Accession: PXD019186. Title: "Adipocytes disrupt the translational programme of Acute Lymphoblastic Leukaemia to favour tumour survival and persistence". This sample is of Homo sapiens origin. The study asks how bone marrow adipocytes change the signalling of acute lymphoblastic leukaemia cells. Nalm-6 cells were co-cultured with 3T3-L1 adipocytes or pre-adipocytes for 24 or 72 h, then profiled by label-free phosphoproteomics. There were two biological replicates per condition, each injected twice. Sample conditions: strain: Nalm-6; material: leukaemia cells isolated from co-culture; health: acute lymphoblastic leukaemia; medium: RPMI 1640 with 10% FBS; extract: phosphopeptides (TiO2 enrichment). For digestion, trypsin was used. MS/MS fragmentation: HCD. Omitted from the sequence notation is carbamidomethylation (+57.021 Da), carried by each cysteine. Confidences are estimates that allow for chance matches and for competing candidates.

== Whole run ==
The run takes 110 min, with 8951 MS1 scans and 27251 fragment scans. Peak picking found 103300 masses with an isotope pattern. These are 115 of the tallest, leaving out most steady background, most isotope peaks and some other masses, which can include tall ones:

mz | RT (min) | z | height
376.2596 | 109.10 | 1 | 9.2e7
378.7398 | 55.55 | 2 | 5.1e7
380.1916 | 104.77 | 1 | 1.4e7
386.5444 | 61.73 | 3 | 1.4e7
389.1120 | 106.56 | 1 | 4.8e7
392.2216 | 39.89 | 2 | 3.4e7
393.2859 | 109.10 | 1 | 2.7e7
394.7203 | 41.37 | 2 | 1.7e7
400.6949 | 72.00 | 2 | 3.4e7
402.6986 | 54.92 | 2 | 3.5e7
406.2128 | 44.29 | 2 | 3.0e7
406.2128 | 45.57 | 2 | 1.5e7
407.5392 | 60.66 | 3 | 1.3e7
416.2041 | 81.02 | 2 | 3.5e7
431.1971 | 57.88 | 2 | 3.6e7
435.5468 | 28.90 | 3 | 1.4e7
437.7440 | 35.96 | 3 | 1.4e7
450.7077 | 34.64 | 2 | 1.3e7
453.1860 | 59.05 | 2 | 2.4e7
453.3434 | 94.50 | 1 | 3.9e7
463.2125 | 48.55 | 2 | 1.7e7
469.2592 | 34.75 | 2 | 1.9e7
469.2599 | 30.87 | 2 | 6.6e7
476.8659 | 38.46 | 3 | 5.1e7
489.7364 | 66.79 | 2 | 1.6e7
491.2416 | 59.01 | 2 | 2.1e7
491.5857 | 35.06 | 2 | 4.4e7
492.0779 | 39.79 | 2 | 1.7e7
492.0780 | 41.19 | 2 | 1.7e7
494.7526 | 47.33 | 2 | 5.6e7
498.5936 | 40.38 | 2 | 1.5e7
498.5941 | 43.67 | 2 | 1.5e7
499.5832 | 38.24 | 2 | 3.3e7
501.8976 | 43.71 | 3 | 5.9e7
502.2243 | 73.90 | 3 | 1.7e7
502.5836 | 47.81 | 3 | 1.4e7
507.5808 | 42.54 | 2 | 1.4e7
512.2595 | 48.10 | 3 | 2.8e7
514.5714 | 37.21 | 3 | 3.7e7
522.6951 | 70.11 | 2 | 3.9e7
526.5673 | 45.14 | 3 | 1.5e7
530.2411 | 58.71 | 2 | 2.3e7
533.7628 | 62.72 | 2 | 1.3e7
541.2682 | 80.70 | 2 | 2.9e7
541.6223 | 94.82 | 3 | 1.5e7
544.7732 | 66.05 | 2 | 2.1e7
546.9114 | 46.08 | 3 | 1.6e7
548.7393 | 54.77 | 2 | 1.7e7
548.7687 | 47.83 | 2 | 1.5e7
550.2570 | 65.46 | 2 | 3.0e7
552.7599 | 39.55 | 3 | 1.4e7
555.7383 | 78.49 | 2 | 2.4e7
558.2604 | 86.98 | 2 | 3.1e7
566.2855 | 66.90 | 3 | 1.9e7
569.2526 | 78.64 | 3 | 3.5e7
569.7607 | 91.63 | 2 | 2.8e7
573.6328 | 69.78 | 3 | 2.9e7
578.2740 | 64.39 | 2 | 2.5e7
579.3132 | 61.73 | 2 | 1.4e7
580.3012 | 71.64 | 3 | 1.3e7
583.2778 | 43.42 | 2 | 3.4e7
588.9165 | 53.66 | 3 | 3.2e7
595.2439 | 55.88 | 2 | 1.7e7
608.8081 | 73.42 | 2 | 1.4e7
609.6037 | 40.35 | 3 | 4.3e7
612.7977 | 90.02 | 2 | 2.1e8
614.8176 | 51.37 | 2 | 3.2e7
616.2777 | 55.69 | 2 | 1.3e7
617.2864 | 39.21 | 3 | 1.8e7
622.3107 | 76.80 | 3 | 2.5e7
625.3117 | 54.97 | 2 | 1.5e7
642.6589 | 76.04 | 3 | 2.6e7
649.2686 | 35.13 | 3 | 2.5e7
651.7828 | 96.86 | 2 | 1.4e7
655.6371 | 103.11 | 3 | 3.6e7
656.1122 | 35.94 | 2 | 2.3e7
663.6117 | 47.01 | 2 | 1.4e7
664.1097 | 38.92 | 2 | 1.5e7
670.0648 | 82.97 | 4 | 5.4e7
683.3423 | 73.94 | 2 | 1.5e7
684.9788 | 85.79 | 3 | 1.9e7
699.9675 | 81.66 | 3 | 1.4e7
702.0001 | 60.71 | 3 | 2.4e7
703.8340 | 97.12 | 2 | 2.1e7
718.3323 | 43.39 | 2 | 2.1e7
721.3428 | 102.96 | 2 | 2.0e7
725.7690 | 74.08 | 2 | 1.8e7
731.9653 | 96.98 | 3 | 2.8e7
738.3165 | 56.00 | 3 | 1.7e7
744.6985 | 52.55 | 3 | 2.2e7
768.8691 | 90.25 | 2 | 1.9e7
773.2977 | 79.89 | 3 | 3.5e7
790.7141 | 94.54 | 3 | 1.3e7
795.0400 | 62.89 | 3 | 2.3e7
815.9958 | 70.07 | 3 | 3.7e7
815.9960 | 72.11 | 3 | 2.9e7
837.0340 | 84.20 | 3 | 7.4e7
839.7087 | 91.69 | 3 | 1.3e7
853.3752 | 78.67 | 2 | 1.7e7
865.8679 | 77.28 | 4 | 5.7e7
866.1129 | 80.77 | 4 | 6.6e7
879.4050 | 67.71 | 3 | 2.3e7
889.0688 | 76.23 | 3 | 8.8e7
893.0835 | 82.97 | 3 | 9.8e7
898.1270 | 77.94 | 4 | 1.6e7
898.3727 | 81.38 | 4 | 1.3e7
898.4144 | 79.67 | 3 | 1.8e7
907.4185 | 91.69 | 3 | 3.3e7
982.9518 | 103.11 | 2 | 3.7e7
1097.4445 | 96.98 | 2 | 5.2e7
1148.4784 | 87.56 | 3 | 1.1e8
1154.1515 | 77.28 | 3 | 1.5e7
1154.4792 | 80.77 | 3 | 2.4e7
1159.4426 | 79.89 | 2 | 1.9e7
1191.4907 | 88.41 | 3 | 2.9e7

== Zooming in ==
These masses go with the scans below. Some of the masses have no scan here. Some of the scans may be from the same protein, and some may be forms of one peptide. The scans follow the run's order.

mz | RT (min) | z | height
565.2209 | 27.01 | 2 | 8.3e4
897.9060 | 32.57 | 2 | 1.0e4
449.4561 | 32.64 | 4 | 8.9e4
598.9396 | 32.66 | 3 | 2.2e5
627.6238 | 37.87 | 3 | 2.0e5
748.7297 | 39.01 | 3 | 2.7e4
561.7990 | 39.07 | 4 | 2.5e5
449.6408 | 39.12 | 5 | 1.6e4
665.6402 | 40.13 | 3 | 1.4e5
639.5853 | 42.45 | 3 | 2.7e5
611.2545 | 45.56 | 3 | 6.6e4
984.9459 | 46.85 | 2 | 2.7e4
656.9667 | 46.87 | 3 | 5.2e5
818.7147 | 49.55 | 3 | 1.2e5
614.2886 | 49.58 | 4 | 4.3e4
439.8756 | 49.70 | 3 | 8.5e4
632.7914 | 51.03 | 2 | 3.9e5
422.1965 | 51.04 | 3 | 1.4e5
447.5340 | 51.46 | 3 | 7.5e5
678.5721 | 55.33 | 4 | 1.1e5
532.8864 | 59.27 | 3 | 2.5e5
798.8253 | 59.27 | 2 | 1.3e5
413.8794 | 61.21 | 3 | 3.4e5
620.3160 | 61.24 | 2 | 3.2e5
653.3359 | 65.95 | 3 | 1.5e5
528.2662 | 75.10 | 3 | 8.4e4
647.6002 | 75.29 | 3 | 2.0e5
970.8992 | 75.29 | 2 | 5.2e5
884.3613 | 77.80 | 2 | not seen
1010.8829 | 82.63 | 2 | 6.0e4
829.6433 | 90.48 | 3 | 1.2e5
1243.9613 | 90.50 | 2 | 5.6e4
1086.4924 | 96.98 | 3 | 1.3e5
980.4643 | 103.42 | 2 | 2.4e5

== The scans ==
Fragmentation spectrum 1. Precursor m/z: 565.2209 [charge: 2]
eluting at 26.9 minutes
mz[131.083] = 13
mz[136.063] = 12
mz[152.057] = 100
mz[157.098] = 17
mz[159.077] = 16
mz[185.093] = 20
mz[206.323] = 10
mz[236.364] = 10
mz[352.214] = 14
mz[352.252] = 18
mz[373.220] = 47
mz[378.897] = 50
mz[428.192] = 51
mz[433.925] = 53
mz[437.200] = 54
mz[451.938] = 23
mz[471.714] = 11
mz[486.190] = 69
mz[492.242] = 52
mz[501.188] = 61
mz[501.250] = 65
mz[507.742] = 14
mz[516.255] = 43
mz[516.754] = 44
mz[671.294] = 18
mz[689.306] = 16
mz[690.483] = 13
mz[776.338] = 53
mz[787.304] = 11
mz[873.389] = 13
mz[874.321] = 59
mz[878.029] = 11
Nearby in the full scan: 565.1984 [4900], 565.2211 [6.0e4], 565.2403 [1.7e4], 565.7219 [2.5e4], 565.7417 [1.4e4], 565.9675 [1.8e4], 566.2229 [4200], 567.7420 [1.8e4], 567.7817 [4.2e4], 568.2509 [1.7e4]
Explained peaks:
a2: 131.083
b2: 159.077
y3: 373.220
y8-H3PO4++: 437.200
y8++: 486.190
y6-H3PO4: 689.306
y7-H3PO4: 776.338
y8-H3PO4: 873.389
y7: 874.321
Assignment: ASPSCSS[Phospho]PTR - 65% / ASPSCS[Phospho]SPTR - 25%
Source protein: NOP protein chaperone 1 (NOPCHAP1, Q8N5I9)

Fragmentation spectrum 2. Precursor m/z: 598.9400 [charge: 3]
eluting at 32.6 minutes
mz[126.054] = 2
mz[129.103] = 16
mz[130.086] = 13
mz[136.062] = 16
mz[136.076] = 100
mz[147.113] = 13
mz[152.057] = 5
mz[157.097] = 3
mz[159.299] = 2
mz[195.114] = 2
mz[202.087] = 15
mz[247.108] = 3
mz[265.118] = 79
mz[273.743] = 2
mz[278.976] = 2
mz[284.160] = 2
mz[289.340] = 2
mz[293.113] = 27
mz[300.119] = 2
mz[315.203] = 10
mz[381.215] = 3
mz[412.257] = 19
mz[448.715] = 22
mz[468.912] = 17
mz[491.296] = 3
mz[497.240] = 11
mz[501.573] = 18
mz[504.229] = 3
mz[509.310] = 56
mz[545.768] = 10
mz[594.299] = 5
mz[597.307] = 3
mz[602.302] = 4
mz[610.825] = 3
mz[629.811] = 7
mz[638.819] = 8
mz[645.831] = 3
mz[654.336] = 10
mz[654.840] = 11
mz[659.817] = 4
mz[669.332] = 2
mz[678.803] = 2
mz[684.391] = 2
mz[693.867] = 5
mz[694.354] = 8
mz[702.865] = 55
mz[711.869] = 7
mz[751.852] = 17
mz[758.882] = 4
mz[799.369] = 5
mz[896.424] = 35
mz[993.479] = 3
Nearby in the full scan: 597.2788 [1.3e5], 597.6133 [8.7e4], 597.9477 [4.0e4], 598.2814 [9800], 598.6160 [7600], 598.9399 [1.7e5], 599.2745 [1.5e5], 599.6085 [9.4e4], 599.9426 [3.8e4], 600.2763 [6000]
Explained peaks:
y1-H2O: 129.103
y1-NH3: 130.086
Imm-Y: 136.076
y1: 147.113
int PP: 195.114
a2: 265.118
b2: 293.113
int PSD: 300.119
y3: 315.203
y4: 412.257
y13+++: 501.573
y5: 509.310
y10++: 602.302
y11-H3PO4++: 610.825
y12-H3PO4++: 654.336
y12-H3PO4++ iso1: 654.840
y11++: 659.817
y13-H3PO4++: 702.865
y13++: 751.852
Assignment: YEPSDKDRQS[Phospho]PPPAK - 99%
Source protein: Zinc finger CCCH domain-containing protein 18 (ZC3H18, Q86VM9)

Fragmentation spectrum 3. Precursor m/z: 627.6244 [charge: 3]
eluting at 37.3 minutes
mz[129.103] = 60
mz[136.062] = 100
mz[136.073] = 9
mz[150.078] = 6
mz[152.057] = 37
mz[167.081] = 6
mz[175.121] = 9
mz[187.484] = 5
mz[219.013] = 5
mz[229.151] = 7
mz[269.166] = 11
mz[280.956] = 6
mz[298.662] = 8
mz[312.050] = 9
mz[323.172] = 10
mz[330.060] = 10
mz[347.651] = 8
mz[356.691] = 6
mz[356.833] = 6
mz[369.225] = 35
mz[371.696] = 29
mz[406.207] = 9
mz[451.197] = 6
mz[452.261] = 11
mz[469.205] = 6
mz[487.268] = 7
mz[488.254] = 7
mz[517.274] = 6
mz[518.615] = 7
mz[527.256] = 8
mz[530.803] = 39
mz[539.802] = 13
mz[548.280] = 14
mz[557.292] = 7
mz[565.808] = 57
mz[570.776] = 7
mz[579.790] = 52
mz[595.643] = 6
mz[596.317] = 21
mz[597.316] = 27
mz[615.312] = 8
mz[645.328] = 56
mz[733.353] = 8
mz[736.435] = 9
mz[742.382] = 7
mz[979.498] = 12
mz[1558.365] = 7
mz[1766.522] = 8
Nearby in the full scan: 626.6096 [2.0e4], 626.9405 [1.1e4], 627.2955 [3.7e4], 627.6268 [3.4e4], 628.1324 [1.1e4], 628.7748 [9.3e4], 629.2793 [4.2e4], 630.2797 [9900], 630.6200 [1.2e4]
Explained peaks:
y1: 175.121
y7++: 323.172
y8++: 371.696
y9-H3PO4++: 406.207
y6: 548.280
b6: 615.312
y7: 645.328
y16-H3PO4++: 733.353
y8: 742.382
y11-H3PO4: 979.498
Assignment: STKPNSSTPAS[Phospho]PPGTASGR selected as M+1 - 80% / STKPNSST[Phospho]PASPPGTASGR selected as M+1 - 5% / none of these - 15%
Source protein: B-cell linker protein (BLNK, Q8WV28)

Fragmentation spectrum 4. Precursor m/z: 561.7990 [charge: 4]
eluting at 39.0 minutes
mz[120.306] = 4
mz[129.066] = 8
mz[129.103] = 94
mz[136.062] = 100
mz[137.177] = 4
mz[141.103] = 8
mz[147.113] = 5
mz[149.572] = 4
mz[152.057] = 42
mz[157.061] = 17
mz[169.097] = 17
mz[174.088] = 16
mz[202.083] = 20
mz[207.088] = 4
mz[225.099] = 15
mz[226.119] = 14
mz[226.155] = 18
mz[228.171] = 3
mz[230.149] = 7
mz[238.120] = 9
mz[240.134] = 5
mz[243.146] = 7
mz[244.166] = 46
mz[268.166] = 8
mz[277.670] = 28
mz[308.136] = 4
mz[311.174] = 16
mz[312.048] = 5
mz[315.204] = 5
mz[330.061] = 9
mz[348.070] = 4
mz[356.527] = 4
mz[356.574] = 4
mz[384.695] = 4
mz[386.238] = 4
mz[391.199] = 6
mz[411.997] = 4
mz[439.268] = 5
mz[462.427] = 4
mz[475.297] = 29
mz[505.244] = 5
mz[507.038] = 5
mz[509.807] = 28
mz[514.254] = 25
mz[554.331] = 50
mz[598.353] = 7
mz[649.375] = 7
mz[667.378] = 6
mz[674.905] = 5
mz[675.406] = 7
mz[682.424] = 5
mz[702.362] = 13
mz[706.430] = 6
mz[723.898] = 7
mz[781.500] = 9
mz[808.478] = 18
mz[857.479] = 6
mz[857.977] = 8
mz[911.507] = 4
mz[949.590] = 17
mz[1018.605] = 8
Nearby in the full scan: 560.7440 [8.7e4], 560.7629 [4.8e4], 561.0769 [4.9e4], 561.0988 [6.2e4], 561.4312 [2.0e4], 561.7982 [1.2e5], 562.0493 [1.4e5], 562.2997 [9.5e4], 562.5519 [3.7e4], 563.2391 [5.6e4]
Explained peaks:
y1-H2O: 129.103
y1: 147.113
a2: 174.088
b2: 202.083
y2-H2O: 226.155
int PAA: 240.134
y2: 244.166
int PAV: 268.166
y6++: 277.670
int PAAA: 311.174
y3: 315.204
y4: 386.238
b8-NH3++: 391.199
y10++: 475.297
y11-H3PO4++: 509.807
y6: 554.331
y14-H3PO4++: 674.905
y14-H3PO4++ iso1: 675.406
y7: 682.424
y14++: 723.898
y8: 781.500
y17-H3PO4++: 808.478
y17++: 857.479
y17++ iso1: 857.977
y10: 949.590
y11-H3PO4: 1018.605
Assignment: NSSNKPAVTTKS[Phospho]PAVKPAAAPK - 98%
Source protein: Nucleolar and coiled-body phosphoprotein 1 (NOLC1, Q14978)

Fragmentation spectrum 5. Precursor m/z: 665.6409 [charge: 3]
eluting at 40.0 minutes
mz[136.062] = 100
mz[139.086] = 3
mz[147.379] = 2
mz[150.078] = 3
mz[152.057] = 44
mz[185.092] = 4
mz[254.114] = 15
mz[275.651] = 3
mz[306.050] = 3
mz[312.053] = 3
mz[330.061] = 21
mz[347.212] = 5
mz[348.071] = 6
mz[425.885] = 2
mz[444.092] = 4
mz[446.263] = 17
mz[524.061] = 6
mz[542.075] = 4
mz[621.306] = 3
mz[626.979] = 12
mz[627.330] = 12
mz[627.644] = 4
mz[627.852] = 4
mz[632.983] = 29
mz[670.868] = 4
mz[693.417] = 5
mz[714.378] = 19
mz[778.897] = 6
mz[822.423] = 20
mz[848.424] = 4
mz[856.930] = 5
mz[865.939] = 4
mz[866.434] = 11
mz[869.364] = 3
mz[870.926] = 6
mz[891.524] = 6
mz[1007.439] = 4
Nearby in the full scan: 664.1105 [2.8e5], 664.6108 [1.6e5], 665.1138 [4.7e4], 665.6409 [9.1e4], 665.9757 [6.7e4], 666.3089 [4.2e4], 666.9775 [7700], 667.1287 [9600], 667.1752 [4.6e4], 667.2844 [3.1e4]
Explained peaks:
b2: 185.092
b3-H3PO4: 254.114
y6++: 347.212
y8++: 446.263
prec-H3PO4+++: 632.983
y12++: 670.868
y6: 693.417
y13++: 714.378
y14++: 778.897
y15++: 822.423
y16-H3PO4++: 856.930
b9-H3PO4: 869.364
y8: 891.524
Assignment: SPS[Phospho]SESSPQHPTPPARPR - 65% / S[Phospho]PSSESSPQHPTPPARPR - 20% / none of these - 15%
Source protein: Dual specificity mitogen-activated protein kinase kinase 7 (MAP2K7, O14733)

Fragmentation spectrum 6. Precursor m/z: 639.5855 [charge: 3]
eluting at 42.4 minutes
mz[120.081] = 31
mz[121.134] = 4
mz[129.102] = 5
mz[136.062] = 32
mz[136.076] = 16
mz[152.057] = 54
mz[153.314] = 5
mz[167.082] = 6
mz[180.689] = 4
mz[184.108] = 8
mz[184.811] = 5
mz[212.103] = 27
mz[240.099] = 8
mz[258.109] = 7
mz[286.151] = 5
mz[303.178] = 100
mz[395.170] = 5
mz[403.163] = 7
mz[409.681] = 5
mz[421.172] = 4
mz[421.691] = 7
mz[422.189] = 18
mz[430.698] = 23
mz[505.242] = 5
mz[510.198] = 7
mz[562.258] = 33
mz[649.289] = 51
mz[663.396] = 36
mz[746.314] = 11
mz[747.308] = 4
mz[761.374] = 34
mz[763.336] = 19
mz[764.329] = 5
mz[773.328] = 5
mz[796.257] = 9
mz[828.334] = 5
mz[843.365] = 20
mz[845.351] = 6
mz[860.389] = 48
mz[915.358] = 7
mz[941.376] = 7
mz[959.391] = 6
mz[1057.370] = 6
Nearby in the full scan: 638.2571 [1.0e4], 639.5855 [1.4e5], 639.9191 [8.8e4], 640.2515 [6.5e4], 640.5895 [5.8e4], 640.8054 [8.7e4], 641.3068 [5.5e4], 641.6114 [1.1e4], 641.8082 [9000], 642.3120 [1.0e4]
Explained peaks:
Imm-F: 120.081
int NP-CO: 184.108
int NP: 212.103
b3-H3PO4: 258.109
y2-NH3: 286.151
y2: 303.178
b4-H3PO4: 395.170
y8-H2O++: 421.691
y8-NH3++: 422.189
y8++: 430.698
y4: 505.242
y5: 562.258
y6: 649.289
y7-NH3: 746.314
y7: 763.336
b7: 796.257
y8-NH3: 843.365
b8-H3PO4: 845.351
y8: 860.389
y16++: 915.358
b9-H3PO4: 959.391
b9: 1057.370
Assignment: STS[Phospho]HTSDFNPNSGSDQR - 35% / S[Phospho]TSHTSDFNPNSGSDQR - 25% / ST[Phospho]SHTSDFNPNSGSDQR - 20% / STSHTS[Phospho]DFNPNSGSDQR - 15%
Source protein: Ataxin-2 (ATXN2, Q99700)

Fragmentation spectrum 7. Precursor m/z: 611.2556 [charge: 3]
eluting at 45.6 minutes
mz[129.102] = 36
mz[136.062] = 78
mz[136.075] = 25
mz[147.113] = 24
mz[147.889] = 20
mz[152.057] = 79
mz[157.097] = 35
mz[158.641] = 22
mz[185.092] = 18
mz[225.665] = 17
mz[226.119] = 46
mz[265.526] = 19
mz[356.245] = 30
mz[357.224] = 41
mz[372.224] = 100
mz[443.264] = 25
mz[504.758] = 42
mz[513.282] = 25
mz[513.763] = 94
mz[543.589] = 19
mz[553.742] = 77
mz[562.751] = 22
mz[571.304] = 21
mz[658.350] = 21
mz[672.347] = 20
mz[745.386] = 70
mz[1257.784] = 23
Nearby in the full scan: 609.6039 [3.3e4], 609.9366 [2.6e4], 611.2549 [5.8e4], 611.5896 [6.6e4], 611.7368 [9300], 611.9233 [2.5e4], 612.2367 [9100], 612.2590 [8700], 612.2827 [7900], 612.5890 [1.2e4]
Explained peaks:
y1-H2O: 129.102
y1: 147.113
a2: 157.097
b2: 185.092
int PQ: 226.119
y3: 372.224
y4: 443.264
y10-H3PO4++: 513.763
y10-H2O++: 553.742
y10++: 562.751
y6: 658.350
y7: 745.386
Assignment: SPGST[Phospho]PTT[Phospho]PTSSQAPQK - 55% / SPGS[Phospho]TPTT[Phospho]PTSSQAPQK - 20% / S[Phospho]PGSTPTT[Phospho]PTSSQAPQK - 5% / none of these - 20%
Source protein: Nuclear pore complex protein Nup214 (NUP214, P35658)

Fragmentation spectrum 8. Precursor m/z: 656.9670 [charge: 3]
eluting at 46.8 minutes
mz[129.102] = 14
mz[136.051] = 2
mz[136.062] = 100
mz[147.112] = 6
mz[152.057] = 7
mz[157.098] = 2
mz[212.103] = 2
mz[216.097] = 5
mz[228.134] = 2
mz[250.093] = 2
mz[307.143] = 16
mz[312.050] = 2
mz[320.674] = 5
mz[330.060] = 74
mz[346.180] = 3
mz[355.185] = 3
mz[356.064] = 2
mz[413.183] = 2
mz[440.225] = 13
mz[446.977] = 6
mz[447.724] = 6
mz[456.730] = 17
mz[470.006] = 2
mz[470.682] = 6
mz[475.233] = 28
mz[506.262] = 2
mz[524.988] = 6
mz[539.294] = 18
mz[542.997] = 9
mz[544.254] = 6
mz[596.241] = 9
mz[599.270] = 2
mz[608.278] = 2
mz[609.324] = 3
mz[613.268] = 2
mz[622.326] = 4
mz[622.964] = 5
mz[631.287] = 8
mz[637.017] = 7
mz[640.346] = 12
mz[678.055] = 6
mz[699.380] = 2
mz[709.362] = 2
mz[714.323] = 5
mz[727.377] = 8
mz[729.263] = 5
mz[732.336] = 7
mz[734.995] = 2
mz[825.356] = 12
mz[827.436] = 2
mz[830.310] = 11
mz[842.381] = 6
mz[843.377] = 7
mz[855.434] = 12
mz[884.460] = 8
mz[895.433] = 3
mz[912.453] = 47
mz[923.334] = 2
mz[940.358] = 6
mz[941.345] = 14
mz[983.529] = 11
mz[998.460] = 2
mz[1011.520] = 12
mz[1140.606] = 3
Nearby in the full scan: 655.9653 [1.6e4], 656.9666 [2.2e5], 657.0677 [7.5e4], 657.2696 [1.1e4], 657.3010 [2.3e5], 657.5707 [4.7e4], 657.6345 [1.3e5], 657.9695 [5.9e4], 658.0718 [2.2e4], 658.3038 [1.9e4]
Explained peaks:
y1-H2O: 129.102
y1: 147.112
int GV: 157.098
b4-NH3++: 212.103
int SQ: 216.097
int VQ: 228.134
y2: 307.143
b6++: 320.674
b7-H2O++: 355.185
b4: 440.225
b9-H2O++: 447.724
b9++: 456.730
y8-H2O++: 470.682
y4: 475.233
b10++: 506.262
b5: 539.294
y5-H3PO4: 544.254
b6-H2O: 622.326
y6-H3PO4: 631.287
b6: 640.346
a7: 699.380
b7-H2O: 709.362
b7: 727.377
y6: 729.263
y7-H3PO4: 732.336
a8: 827.436
y7: 830.310
b8: 855.434
a9: 884.460
b9-NH3: 895.433
b9: 912.453
y8-H2O: 940.358
y8-NH3: 941.345
a10: 983.529
b10: 1011.520
Assignment: RGPEVTSQGVQTSS[Phospho]PACK - 95% / RGPEVTSQGVQTS[Phospho]SPACK - 5%
Source protein: Ataxin-2 (ATXN2, Q99700)

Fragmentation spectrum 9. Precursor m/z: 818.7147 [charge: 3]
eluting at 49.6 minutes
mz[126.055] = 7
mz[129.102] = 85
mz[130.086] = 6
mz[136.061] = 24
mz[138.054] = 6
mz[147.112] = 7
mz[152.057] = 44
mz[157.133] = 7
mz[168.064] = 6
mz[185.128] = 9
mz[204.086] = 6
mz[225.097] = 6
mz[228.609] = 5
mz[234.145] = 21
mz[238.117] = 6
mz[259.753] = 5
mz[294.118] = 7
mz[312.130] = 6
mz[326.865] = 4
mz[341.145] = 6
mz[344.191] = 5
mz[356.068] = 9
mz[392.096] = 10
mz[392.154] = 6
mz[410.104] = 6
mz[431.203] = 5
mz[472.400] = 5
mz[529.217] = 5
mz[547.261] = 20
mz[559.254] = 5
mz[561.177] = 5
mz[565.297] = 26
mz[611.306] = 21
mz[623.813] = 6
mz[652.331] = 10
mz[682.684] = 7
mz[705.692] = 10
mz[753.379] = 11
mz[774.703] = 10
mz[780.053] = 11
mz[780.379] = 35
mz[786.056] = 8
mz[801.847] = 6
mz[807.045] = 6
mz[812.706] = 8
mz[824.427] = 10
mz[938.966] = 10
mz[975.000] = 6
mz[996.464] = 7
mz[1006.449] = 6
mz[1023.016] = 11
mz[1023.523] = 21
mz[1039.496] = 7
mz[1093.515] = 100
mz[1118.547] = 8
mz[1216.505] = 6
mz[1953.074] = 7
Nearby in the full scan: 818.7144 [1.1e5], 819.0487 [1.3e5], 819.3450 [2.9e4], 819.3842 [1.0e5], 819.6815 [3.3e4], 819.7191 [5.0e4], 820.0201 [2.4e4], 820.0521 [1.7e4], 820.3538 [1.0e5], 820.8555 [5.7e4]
Explained peaks:
y1-H2O: 129.102
y1-NH3: 130.086
y1: 147.112
b2-H2O: 225.097
y2: 234.145
b3-H3PO4: 312.130
int PNE: 341.145
b3-H2O: 392.096
b3: 410.104
y10++: 547.261
b5-NH3: 561.177
y5: 565.297
y11++: 611.306
y6: 652.331
y7: 753.379
y14-H2O++: 780.379
prec-H3PO4+++: 786.056
prec-H2O+++: 812.706
y17++: 938.966
y9: 996.464
y19++: 1023.016
y19++ iso1: 1023.523
y10: 1093.515
b11-NH3: 1216.505
Assignment: QNS[Phospho]PAGNKENIKPNETSPSFSK - 90%
Source protein: Ataxin-2 (ATXN2, Q99700)

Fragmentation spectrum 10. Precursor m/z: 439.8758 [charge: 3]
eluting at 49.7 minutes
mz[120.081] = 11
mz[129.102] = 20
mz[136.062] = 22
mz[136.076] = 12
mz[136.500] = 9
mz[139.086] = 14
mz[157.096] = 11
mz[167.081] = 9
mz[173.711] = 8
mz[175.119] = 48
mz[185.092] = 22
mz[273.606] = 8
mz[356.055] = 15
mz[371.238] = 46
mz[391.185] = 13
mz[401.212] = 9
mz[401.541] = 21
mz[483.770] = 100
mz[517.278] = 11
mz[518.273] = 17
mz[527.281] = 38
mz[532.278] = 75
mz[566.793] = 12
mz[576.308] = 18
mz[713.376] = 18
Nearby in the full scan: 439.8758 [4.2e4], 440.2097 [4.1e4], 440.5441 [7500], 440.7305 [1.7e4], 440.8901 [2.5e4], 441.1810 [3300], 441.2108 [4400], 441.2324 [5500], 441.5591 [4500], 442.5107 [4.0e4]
Explained peaks:
a2: 157.096
b2-H2O: 167.081
y1: 175.119
b2: 185.092
y3: 371.238
y8++: 483.770
y6: 713.376
Assignment: SPS[Phospho]PRPNMPVR - 50% / S[Phospho]PSPRPNMPVR - 45%
Source protein: 3'-5' RNA helicase YTHDC2 (YTHDC2, Q9H6S0)

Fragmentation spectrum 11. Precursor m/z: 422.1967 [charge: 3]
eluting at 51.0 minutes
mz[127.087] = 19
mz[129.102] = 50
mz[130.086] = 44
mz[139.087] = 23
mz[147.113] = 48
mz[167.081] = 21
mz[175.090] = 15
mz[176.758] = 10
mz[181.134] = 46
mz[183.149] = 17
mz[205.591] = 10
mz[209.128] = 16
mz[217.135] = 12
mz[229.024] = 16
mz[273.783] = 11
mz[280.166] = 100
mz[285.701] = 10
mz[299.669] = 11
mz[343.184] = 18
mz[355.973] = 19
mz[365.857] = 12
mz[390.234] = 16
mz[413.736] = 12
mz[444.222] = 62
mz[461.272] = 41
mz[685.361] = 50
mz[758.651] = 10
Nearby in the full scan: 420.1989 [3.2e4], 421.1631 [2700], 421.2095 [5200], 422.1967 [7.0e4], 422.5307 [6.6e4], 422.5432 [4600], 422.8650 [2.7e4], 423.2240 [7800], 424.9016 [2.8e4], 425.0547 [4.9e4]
Explained peaks:
y1-H2O: 129.102
y1-NH3: 130.086
y1: 147.113
b2-H3PO4: 167.081
b3-H3PO4: 280.166
y6++: 299.669
y7++: 343.184
y4: 390.234
y9++: 444.222
y5: 461.272
y7: 685.361
Assignment: S[Phospho]PLAMSHASGVK - 99%
Source protein: Lysine-rich nucleolar protein 1 (KNOP1, Q1ED39)

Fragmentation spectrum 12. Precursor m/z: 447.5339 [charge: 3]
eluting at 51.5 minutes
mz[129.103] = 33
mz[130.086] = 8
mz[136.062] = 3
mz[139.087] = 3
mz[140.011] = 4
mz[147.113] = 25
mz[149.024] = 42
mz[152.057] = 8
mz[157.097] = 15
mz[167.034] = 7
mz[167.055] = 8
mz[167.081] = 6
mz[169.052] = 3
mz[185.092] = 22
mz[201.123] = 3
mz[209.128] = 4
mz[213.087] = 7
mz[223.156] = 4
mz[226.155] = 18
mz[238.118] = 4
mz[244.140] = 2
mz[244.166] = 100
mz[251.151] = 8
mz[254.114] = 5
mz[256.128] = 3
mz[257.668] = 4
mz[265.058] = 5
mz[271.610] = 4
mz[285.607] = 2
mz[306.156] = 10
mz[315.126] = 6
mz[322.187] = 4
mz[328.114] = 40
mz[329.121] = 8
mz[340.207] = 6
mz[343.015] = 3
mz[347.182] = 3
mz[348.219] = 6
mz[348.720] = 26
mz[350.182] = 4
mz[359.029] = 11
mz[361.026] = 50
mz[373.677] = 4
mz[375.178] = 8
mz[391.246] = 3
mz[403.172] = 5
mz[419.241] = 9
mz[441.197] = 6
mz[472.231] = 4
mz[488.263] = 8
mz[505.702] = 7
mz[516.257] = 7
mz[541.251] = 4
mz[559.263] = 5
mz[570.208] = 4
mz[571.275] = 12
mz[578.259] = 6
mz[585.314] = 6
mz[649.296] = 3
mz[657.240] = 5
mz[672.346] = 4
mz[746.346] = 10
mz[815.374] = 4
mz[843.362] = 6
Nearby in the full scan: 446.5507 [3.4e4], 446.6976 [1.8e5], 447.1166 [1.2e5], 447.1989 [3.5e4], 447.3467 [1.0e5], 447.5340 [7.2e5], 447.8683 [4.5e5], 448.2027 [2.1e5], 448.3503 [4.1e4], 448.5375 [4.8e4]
Explained peaks:
y1-H2O: 129.103
y1-NH3: 130.086
a1: 140.011
y1: 147.113
b2-H3PO4: 167.081
y2-H2O: 226.155
int SPA-H2O: 238.118
y2: 244.166
b3-H3PO4: 254.114
int SPA: 256.128
b2: 265.058
int PAH: 306.156
int AHL: 322.187
int PDD: 328.114
b6++: 329.121
int PAHL: 419.241
int LPDD: 441.197
b6-H3PO4: 559.263
y5: 571.275
b6: 657.240
b7-H3PO4: 672.346
Assignment: S[Phospho]PSPAHLPDDPK - 70% / SPS[Phospho]PAHLPDDPK - 30%
Source protein: La-related protein 4B (LARP4B, Q92615)

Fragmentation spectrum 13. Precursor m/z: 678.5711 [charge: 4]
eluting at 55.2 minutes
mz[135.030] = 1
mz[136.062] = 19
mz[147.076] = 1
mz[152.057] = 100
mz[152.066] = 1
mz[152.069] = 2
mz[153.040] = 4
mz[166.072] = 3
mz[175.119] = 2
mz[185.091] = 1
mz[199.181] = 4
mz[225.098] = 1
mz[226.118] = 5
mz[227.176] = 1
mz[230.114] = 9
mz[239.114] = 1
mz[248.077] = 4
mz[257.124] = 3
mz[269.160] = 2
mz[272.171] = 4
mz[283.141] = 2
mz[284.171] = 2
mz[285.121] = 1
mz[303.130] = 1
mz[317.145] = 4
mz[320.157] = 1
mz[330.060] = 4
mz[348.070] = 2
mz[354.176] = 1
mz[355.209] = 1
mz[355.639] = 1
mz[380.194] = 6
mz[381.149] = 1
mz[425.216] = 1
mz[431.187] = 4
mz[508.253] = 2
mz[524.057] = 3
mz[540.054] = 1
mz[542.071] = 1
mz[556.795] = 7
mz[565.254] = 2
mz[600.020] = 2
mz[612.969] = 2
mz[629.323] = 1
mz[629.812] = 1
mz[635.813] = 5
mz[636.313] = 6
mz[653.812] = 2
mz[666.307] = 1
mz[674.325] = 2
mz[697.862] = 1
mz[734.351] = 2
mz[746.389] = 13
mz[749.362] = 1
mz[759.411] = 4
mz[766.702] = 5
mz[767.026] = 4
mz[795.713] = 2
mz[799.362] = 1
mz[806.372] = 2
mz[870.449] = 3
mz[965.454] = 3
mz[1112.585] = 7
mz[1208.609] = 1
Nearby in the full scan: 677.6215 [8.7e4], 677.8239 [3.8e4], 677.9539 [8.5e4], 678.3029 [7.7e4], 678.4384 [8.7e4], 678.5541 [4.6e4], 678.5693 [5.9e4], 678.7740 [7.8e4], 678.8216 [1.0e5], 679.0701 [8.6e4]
Explained peaks:
a2: 147.076
y2: 284.171
b3-H2O: 285.121
b3: 303.130
y3: 355.209
b4: 431.187
y10++: 556.795
y13++: 697.862
y14++: 746.389
y7: 759.411
y8-NH3: 870.449
y10: 1112.585
Assignment: SSQQPST[Phospho]PQQAPPGQPQQGTFVAHK - 60% / SSQQPS[Phospho]TPQQAPPGQPQQGTFVAHK - 30%
Source protein: Zinc finger CCCH domain-containing protein 18 (ZC3H18, Q86VM9)

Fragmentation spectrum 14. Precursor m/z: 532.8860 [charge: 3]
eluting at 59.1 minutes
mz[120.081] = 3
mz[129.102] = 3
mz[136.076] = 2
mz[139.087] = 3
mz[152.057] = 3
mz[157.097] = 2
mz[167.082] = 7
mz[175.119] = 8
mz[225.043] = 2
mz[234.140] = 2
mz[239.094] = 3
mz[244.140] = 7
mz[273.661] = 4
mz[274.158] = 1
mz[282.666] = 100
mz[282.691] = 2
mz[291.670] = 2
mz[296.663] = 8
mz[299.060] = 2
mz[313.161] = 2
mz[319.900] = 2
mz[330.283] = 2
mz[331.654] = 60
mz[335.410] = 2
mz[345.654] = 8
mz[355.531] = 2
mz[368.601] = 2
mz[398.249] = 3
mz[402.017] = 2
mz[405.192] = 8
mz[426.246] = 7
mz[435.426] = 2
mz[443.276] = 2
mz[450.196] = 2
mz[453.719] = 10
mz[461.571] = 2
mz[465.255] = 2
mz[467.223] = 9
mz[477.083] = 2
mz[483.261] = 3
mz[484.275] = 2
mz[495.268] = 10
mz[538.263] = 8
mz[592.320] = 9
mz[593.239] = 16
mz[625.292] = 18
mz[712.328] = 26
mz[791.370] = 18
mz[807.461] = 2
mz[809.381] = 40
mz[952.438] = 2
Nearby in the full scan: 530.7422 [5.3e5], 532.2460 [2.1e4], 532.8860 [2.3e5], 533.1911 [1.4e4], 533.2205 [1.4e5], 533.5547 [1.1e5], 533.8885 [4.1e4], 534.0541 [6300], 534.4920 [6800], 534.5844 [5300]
Explained peaks:
Imm-Y: 136.076
y1: 175.119
b2: 244.140
b3-H3PO4: 313.161
b6-H3PO4++: 345.654
y7++: 405.192
b4-H3PO4: 426.246
y3-NH3: 450.196
y8++: 453.719
y3: 467.223
y4: 538.263
b5-H3PO4: 593.239
y5: 625.292
y6: 712.328
y7-H2O: 791.370
y7: 809.381
Assignment: RSS[Phospho]LS[Phospho]PPSSAYER - 90% / RS[Phospho]SLS[Phospho]PPSSAYER - 5%
Source protein: Histone-lysine N-methyltransferase SETD2 (SETD2, Q9BYW2)

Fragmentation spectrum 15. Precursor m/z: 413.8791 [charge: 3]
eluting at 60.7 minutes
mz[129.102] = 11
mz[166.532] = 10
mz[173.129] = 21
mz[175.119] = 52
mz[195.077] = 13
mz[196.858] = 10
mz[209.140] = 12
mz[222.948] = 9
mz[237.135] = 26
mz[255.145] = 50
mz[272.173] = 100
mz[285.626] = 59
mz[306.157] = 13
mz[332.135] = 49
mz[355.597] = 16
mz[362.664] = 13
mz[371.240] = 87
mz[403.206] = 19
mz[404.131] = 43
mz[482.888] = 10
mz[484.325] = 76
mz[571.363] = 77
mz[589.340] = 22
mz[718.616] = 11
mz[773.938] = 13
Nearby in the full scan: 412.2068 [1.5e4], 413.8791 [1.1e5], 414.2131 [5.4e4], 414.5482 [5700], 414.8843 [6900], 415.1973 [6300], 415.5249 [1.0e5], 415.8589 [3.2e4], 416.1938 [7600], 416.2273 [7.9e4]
Explained peaks:
y1: 175.119
a2: 209.140
b2: 237.135
y2-NH3: 255.145
y2: 272.173
b3-H3PO4: 306.157
y3: 371.240
b4-H3PO4: 403.206
b3: 404.131
y4: 484.325
y5: 571.363
Assignment: VHS[Phospho]PPASLVPR - 99%
Source protein: Mini-chromosome maintenance complex-binding protein (MCMBP, Q9BTE3)

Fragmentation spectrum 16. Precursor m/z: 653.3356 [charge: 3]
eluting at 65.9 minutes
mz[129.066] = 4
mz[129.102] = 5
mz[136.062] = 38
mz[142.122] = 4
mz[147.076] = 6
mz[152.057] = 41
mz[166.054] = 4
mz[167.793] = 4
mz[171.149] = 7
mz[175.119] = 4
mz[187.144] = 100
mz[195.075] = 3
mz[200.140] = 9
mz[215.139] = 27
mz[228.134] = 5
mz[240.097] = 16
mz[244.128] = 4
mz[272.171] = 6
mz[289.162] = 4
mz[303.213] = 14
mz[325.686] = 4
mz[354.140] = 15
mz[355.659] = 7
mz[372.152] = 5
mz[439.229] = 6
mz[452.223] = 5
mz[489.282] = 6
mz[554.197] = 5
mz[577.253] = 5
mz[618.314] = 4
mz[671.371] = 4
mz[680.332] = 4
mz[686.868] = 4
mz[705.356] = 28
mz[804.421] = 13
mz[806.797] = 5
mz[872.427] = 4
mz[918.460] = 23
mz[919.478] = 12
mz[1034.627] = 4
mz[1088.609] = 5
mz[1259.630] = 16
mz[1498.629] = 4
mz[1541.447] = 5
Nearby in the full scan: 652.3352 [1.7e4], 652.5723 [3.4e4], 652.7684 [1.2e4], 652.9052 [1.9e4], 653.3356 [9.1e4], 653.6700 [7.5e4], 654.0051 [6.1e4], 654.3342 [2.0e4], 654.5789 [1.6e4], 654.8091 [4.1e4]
Explained peaks:
y1-H2O: 129.102
a2: 187.144
int NI-CO: 200.140
b2: 215.139
int NI: 228.134
y2: 303.213
int EQN-H2O: 354.140
int EQN: 372.152
y4: 489.282
y5: 618.314
y12++: 686.868
y6: 705.356
y7: 804.421
y15++: 872.427
y8: 918.460
y11: 1259.630
Assignment: TIEQNINNLNVSEADRK - 99%
Source protein: Condensin complex subunit 2 (NCAPH, Q15003)

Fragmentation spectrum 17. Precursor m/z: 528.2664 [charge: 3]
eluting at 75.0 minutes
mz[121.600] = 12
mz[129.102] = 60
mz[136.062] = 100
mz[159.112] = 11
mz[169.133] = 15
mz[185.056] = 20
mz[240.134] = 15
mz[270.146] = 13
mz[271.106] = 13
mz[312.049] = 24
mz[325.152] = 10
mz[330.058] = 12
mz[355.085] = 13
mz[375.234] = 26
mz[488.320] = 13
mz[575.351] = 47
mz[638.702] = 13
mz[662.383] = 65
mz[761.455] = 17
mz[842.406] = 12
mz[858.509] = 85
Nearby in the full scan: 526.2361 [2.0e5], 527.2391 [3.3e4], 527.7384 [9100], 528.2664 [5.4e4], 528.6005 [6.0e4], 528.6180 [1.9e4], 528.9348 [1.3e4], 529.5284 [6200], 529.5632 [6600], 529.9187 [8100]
Explained peaks:
b2-NH3: 185.056
b3-H3PO4: 271.106
y3: 375.234
y4: 488.320
y5: 575.351
y6: 662.383
y7: 761.455
y8: 858.509
Assignment: SNS[Phospho]VEKPVSSILSR - 80% / S[Phospho]NSVEKPVSSILSR - 20%
Source protein: Ena/VASP-like protein (EVL, Q9UI08)

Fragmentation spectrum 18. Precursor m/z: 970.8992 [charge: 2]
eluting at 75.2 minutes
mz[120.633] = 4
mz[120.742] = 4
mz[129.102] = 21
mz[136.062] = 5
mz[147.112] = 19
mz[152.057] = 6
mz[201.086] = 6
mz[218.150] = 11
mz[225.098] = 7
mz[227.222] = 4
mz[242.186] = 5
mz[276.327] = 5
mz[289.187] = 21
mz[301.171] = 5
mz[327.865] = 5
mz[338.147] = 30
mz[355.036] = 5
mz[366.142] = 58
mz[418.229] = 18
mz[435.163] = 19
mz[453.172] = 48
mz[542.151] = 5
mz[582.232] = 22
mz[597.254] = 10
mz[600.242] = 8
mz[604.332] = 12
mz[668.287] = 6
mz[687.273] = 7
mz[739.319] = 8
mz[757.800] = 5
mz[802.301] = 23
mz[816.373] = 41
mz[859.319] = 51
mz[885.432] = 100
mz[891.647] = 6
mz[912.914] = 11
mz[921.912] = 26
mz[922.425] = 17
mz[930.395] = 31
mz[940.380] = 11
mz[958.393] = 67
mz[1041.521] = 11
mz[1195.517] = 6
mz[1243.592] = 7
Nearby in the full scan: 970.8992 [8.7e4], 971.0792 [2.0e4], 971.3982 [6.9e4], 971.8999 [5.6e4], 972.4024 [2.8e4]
Explained peaks:
y1-H2O: 129.102
y1: 147.112
a2: 201.086
y2: 218.150
int HS: 225.098
y3: 289.187
a3: 338.147
b3: 366.142
y4: 418.229
b4-H2O: 435.163
b4: 453.172
b5-H2O: 582.232
b5: 600.242
y6: 604.332
b6: 687.273
b7: 802.301
b8: 859.319
y9-H3PO4: 885.432
prec-H3PO4++: 921.912
a9: 930.395
b9-H2O: 940.380
b9: 958.393
y11-H3PO4: 1041.521
y13-H3PO4: 1243.592
Assignment: [Acetyl]-ADHSFSDGVPS[Phospho]DSVEAAK - 95%
Source protein: Nucleosome assembly protein 1-like 4 (NAP1L4, Q99733)

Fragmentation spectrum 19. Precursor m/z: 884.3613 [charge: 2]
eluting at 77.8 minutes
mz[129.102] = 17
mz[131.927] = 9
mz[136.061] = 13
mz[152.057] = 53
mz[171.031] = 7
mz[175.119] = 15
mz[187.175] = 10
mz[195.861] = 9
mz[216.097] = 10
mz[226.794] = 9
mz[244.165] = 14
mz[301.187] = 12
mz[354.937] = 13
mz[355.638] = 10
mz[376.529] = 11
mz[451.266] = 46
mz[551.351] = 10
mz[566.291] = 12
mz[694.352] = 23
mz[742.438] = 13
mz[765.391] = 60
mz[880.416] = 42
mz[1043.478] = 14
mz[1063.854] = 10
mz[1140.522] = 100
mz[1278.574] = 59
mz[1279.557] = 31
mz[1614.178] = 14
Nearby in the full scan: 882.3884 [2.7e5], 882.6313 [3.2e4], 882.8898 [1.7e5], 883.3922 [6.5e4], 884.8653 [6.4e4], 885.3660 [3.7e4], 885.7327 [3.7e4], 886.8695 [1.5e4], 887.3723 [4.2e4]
Explained peaks:
y1: 175.119
int TN: 216.097
y3: 451.266
y4: 566.291
y6: 694.352
y7: 765.391
y8: 880.416
y9: 1043.478
y10: 1140.522
Assignment: GTNTSS[Phospho]PYDAGADYLR - 45% / GTNTS[Phospho]SPYDAGADYLR - 25% / GTNT[Phospho]SSPYDAGADYLR - 25%
Source protein: Zinc finger protein 280C (ZNF280C, Q8ND82)

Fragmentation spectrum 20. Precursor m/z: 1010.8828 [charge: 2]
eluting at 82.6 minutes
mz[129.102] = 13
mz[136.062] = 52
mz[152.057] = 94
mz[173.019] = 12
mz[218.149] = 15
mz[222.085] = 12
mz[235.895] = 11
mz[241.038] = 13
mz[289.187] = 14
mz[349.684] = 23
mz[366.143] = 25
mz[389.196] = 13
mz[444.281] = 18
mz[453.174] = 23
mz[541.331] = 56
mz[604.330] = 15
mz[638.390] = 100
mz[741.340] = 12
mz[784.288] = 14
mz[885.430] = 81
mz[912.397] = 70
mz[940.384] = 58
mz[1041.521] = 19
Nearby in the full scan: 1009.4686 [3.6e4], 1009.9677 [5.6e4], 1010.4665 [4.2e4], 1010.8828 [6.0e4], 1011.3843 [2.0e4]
Compared with scan 18, the neutral mass is about 79.97 Da heavier. The peaks in common include that scan's b3, b4, y2, y3 and y6.
Explained peaks:
y1-H2O: 129.102
y2: 218.149
y3: 289.187
b3: 366.143
b4: 453.174
y6: 604.330
b7-H3PO4: 784.288
y9-H3PO4: 885.430
b9-H3PO4: 940.384
y11-H3PO4: 1041.521
Assignment: [Acetyl]-ADHSFS[Phospho]DGVPS[Phospho]DSVEAAK - 75% / [Acetyl]-ADHS[Phospho]FSDGVPS[Phospho]DSVEAAK - 10% / none of these - 15%
Source protein: Nucleosome assembly protein 1-like 4 (NAP1L4, Q99733)

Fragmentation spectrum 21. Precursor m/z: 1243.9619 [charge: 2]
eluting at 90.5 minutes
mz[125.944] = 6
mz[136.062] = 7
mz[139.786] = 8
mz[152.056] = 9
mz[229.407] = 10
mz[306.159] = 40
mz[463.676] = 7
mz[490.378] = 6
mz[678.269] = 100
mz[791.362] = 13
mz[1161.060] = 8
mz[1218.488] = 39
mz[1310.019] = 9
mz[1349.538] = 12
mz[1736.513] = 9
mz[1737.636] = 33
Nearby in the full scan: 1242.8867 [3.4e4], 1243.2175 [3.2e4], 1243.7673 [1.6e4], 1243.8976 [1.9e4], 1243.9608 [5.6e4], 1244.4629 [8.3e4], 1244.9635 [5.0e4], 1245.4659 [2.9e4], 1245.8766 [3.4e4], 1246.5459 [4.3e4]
Explained peaks:
y2: 306.159
y5: 678.269
y6: 791.362
y11-H3PO4: 1218.488
y12-H3PO4: 1349.538
y16-H3PO4: 1737.636
Assignment: SNSSYLGSDEMGS[Phospho]GDELPCDMR - 90%
Source protein: Phosphatidylinositol 3,4,5-trisphosphate-dependent Rac exchanger 1 protein (PREX1, Q8TCU6)

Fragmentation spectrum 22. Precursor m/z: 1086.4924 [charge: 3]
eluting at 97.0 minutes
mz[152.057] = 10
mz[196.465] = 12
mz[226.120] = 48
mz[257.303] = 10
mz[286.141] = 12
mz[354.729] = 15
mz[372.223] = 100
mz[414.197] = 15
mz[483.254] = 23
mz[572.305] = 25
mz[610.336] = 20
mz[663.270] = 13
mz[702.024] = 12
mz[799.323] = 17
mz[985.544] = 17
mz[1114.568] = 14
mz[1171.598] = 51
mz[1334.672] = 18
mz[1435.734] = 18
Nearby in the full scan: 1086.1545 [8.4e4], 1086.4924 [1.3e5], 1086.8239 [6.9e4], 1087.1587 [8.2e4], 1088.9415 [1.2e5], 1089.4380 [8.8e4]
Explained peaks:
int PQ: 226.120
int GLD: 286.141
y3: 372.223
int QGLD: 414.197
y4-H2O: 483.254
y5: 572.305
b8-H3PO4: 799.323
y9: 985.544
y10: 1114.568
y11: 1171.598
y12: 1334.672
y13: 1435.734
Assignment: T[Phospho]AQQN[Deamidated]GDTPEAQGLDITTYGESNLVAEPQK selected as M+1 - 75% / none of these - 25%
Source protein: Condensin complex subunit 2 (NCAPH, Q15003), if the peptide is right

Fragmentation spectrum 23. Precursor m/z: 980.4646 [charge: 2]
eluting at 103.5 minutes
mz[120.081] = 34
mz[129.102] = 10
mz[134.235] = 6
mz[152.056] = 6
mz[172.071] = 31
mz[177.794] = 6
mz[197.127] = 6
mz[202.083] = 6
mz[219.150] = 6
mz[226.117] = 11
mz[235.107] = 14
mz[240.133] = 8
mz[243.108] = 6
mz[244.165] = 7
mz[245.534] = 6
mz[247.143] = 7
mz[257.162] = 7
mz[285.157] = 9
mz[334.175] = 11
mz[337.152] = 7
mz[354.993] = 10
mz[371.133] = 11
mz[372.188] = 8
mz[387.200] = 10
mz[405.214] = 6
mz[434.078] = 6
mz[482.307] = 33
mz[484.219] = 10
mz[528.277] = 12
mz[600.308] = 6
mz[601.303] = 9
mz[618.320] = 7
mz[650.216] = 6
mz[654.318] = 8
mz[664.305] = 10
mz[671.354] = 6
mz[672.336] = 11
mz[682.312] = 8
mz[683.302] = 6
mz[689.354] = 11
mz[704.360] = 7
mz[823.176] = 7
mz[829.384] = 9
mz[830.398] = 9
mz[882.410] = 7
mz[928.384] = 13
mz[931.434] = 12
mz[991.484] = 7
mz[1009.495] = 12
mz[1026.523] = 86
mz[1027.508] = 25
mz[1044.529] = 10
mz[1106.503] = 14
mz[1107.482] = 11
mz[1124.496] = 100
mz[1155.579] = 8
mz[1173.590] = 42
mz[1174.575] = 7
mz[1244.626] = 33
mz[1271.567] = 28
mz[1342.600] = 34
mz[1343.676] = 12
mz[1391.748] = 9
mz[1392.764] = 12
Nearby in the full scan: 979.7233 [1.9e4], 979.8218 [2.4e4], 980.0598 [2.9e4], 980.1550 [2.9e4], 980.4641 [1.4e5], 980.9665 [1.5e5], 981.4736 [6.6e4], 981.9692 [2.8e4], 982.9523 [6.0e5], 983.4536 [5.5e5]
Explained peaks:
Imm-F: 120.081
y1-H2O: 129.102
b2: 172.071
int PV: 197.127
int SN: 202.083
int FV-CO: 219.150
int SF: 235.107
int FV: 247.143
a3: 257.162
b3: 285.157
int SFV: 334.175
b4: 372.188
int SFVA: 405.214
y5-H3PO4: 528.277
b6-H2O: 600.308
b6-NH3: 601.303
b6: 618.320
b7-H2O: 671.354
b7-NH3: 672.336
b7: 689.354
y15-H2O++: 829.384
y8-H3PO4: 830.398
y8: 928.384
y10-H3PO4: 1026.523
y10-H2O: 1106.503
y10-NH3: 1107.482
y10: 1124.496
y11-H3PO4: 1173.590
y12-H3PO4: 1244.626
y11: 1271.567
y12: 1342.600
y13-H3PO4: 1343.676
Assignment: GNISFVAFPVSNTNS[Phospho]PTK - 65% / GNISFVAFPVSNTNSPT[Phospho]K - 35%
Source protein: Transcription factor Dp-2 (TFDP2, Q14188)

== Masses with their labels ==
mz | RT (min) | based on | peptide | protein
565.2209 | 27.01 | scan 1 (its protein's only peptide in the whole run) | ASPSCSS[Phospho]PTR (site uncertain) | NOPCHAP1 (rests on one peptide)
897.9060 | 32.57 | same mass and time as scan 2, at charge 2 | YEPSDKDRQS[Phospho]PPPAK | ZC3H18
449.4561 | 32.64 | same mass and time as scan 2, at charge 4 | YEPSDKDRQS[Phospho]PPPAK | ZC3H18
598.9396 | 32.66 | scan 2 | YEPSDKDRQS[Phospho]PPPAK | ZC3H18
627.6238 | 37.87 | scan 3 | STKPNSSTPAS[Phospho]PPGTASGR selected as M+1 (site uncertain) | BLNK
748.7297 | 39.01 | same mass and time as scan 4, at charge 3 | NSSNKPAVTTKS[Phospho]PAVKPAAAPK | NOLC1
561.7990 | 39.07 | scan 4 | NSSNKPAVTTKS[Phospho]PAVKPAAAPK | NOLC1
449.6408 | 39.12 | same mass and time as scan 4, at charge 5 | NSSNKPAVTTKS[Phospho]PAVKPAAAPK | NOLC1
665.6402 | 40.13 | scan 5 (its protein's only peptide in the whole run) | SPS[Phospho]SESSPQHPTPPARPR (site uncertain) | MAP2K7 (rests on one peptide)
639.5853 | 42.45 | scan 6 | STS[Phospho]HTSDFNPNSGSDQR (site uncertain) | ATXN2
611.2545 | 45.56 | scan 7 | SPGST[Phospho]PTT[Phospho]PTSSQAPQK (site uncertain) | NUP214
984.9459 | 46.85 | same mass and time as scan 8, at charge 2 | RGPEVTSQGVQTSS[Phospho]PACK (site uncertain) | ATXN2
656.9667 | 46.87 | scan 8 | RGPEVTSQGVQTSS[Phospho]PACK (site uncertain) | ATXN2
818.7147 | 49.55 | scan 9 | QNS[Phospho]PAGNKENIKPNETSPSFSK | ATXN2
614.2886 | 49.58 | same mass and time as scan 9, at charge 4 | QNS[Phospho]PAGNKENIKPNETSPSFSK | ATXN2
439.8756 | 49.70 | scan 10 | SPS[Phospho]PRPNMPVR (site uncertain) | YTHDC2
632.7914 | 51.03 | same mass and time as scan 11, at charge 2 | S[Phospho]PLAMSHASGVK | KNOP1
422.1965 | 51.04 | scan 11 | S[Phospho]PLAMSHASGVK | KNOP1
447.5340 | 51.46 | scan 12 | S[Phospho]PSPAHLPDDPK (site uncertain) | LARP4B
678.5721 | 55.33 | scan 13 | SSQQPST[Phospho]PQQAPPGQPQQGTFVAHK (site uncertain) | ZC3H18
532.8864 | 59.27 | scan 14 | RSS[Phospho]LS[Phospho]PPSSAYER (site uncertain) | SETD2
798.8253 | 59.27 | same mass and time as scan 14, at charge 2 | RSS[Phospho]LS[Phospho]PPSSAYER (site uncertain) | SETD2
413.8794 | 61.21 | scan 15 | VHS[Phospho]PPASLVPR | MCMBP
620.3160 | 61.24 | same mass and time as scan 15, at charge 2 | VHS[Phospho]PPASLVPR | MCMBP
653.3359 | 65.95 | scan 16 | TIEQNINNLNVSEADRK | NCAPH
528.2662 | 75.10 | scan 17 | SNS[Phospho]VEKPVSSILSR (site uncertain) | EVL
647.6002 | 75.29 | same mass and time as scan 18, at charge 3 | [Acetyl]-ADHSFSDGVPS[Phospho]DSVEAAK | NAP1L4
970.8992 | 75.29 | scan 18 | [Acetyl]-ADHSFSDGVPS[Phospho]DSVEAAK | NAP1L4
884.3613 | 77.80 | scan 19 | GTNTSS[Phospho]PYDAGADYLR (site uncertain) | ZNF280C
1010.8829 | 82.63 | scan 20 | [Acetyl]-ADHSFS[Phospho]DGVPS[Phospho]DSVEAAK (site uncertain) | NAP1L4
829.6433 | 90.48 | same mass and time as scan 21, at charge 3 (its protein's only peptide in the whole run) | SNSSYLGSDEMGS[Phospho]GDELPCDMR | PREX1 (rests on one peptide)
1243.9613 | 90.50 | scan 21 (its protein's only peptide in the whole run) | SNSSYLGSDEMGS[Phospho]GDELPCDMR | PREX1 (rests on one peptide)
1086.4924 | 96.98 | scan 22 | T[Phospho]AQQN[Deamidated]GDTPEAQGLDITTYGESNLVAEPQK selected as M+1 (uncertain) | NCAPH, if the peptide is right
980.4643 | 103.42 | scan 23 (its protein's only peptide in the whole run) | GNISFVAFPVSNTNS[Phospho]PTK (site uncertain) | TFDP2 (rests on one peptide)

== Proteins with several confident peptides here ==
- Scans 2 and 13: 2 peptides of Zinc finger CCCH domain-containing protein 18 (ZC3H18, Q86VM9). These scans cover residues 790-814 and 833-847 of its 953 residues.
- Scans 6, 8 and 9: 3 peptides of Ataxin-2 (ATXN2, Q99700). These scans cover residues 528-544, 756-777 and 876-893 of its 1313 residues.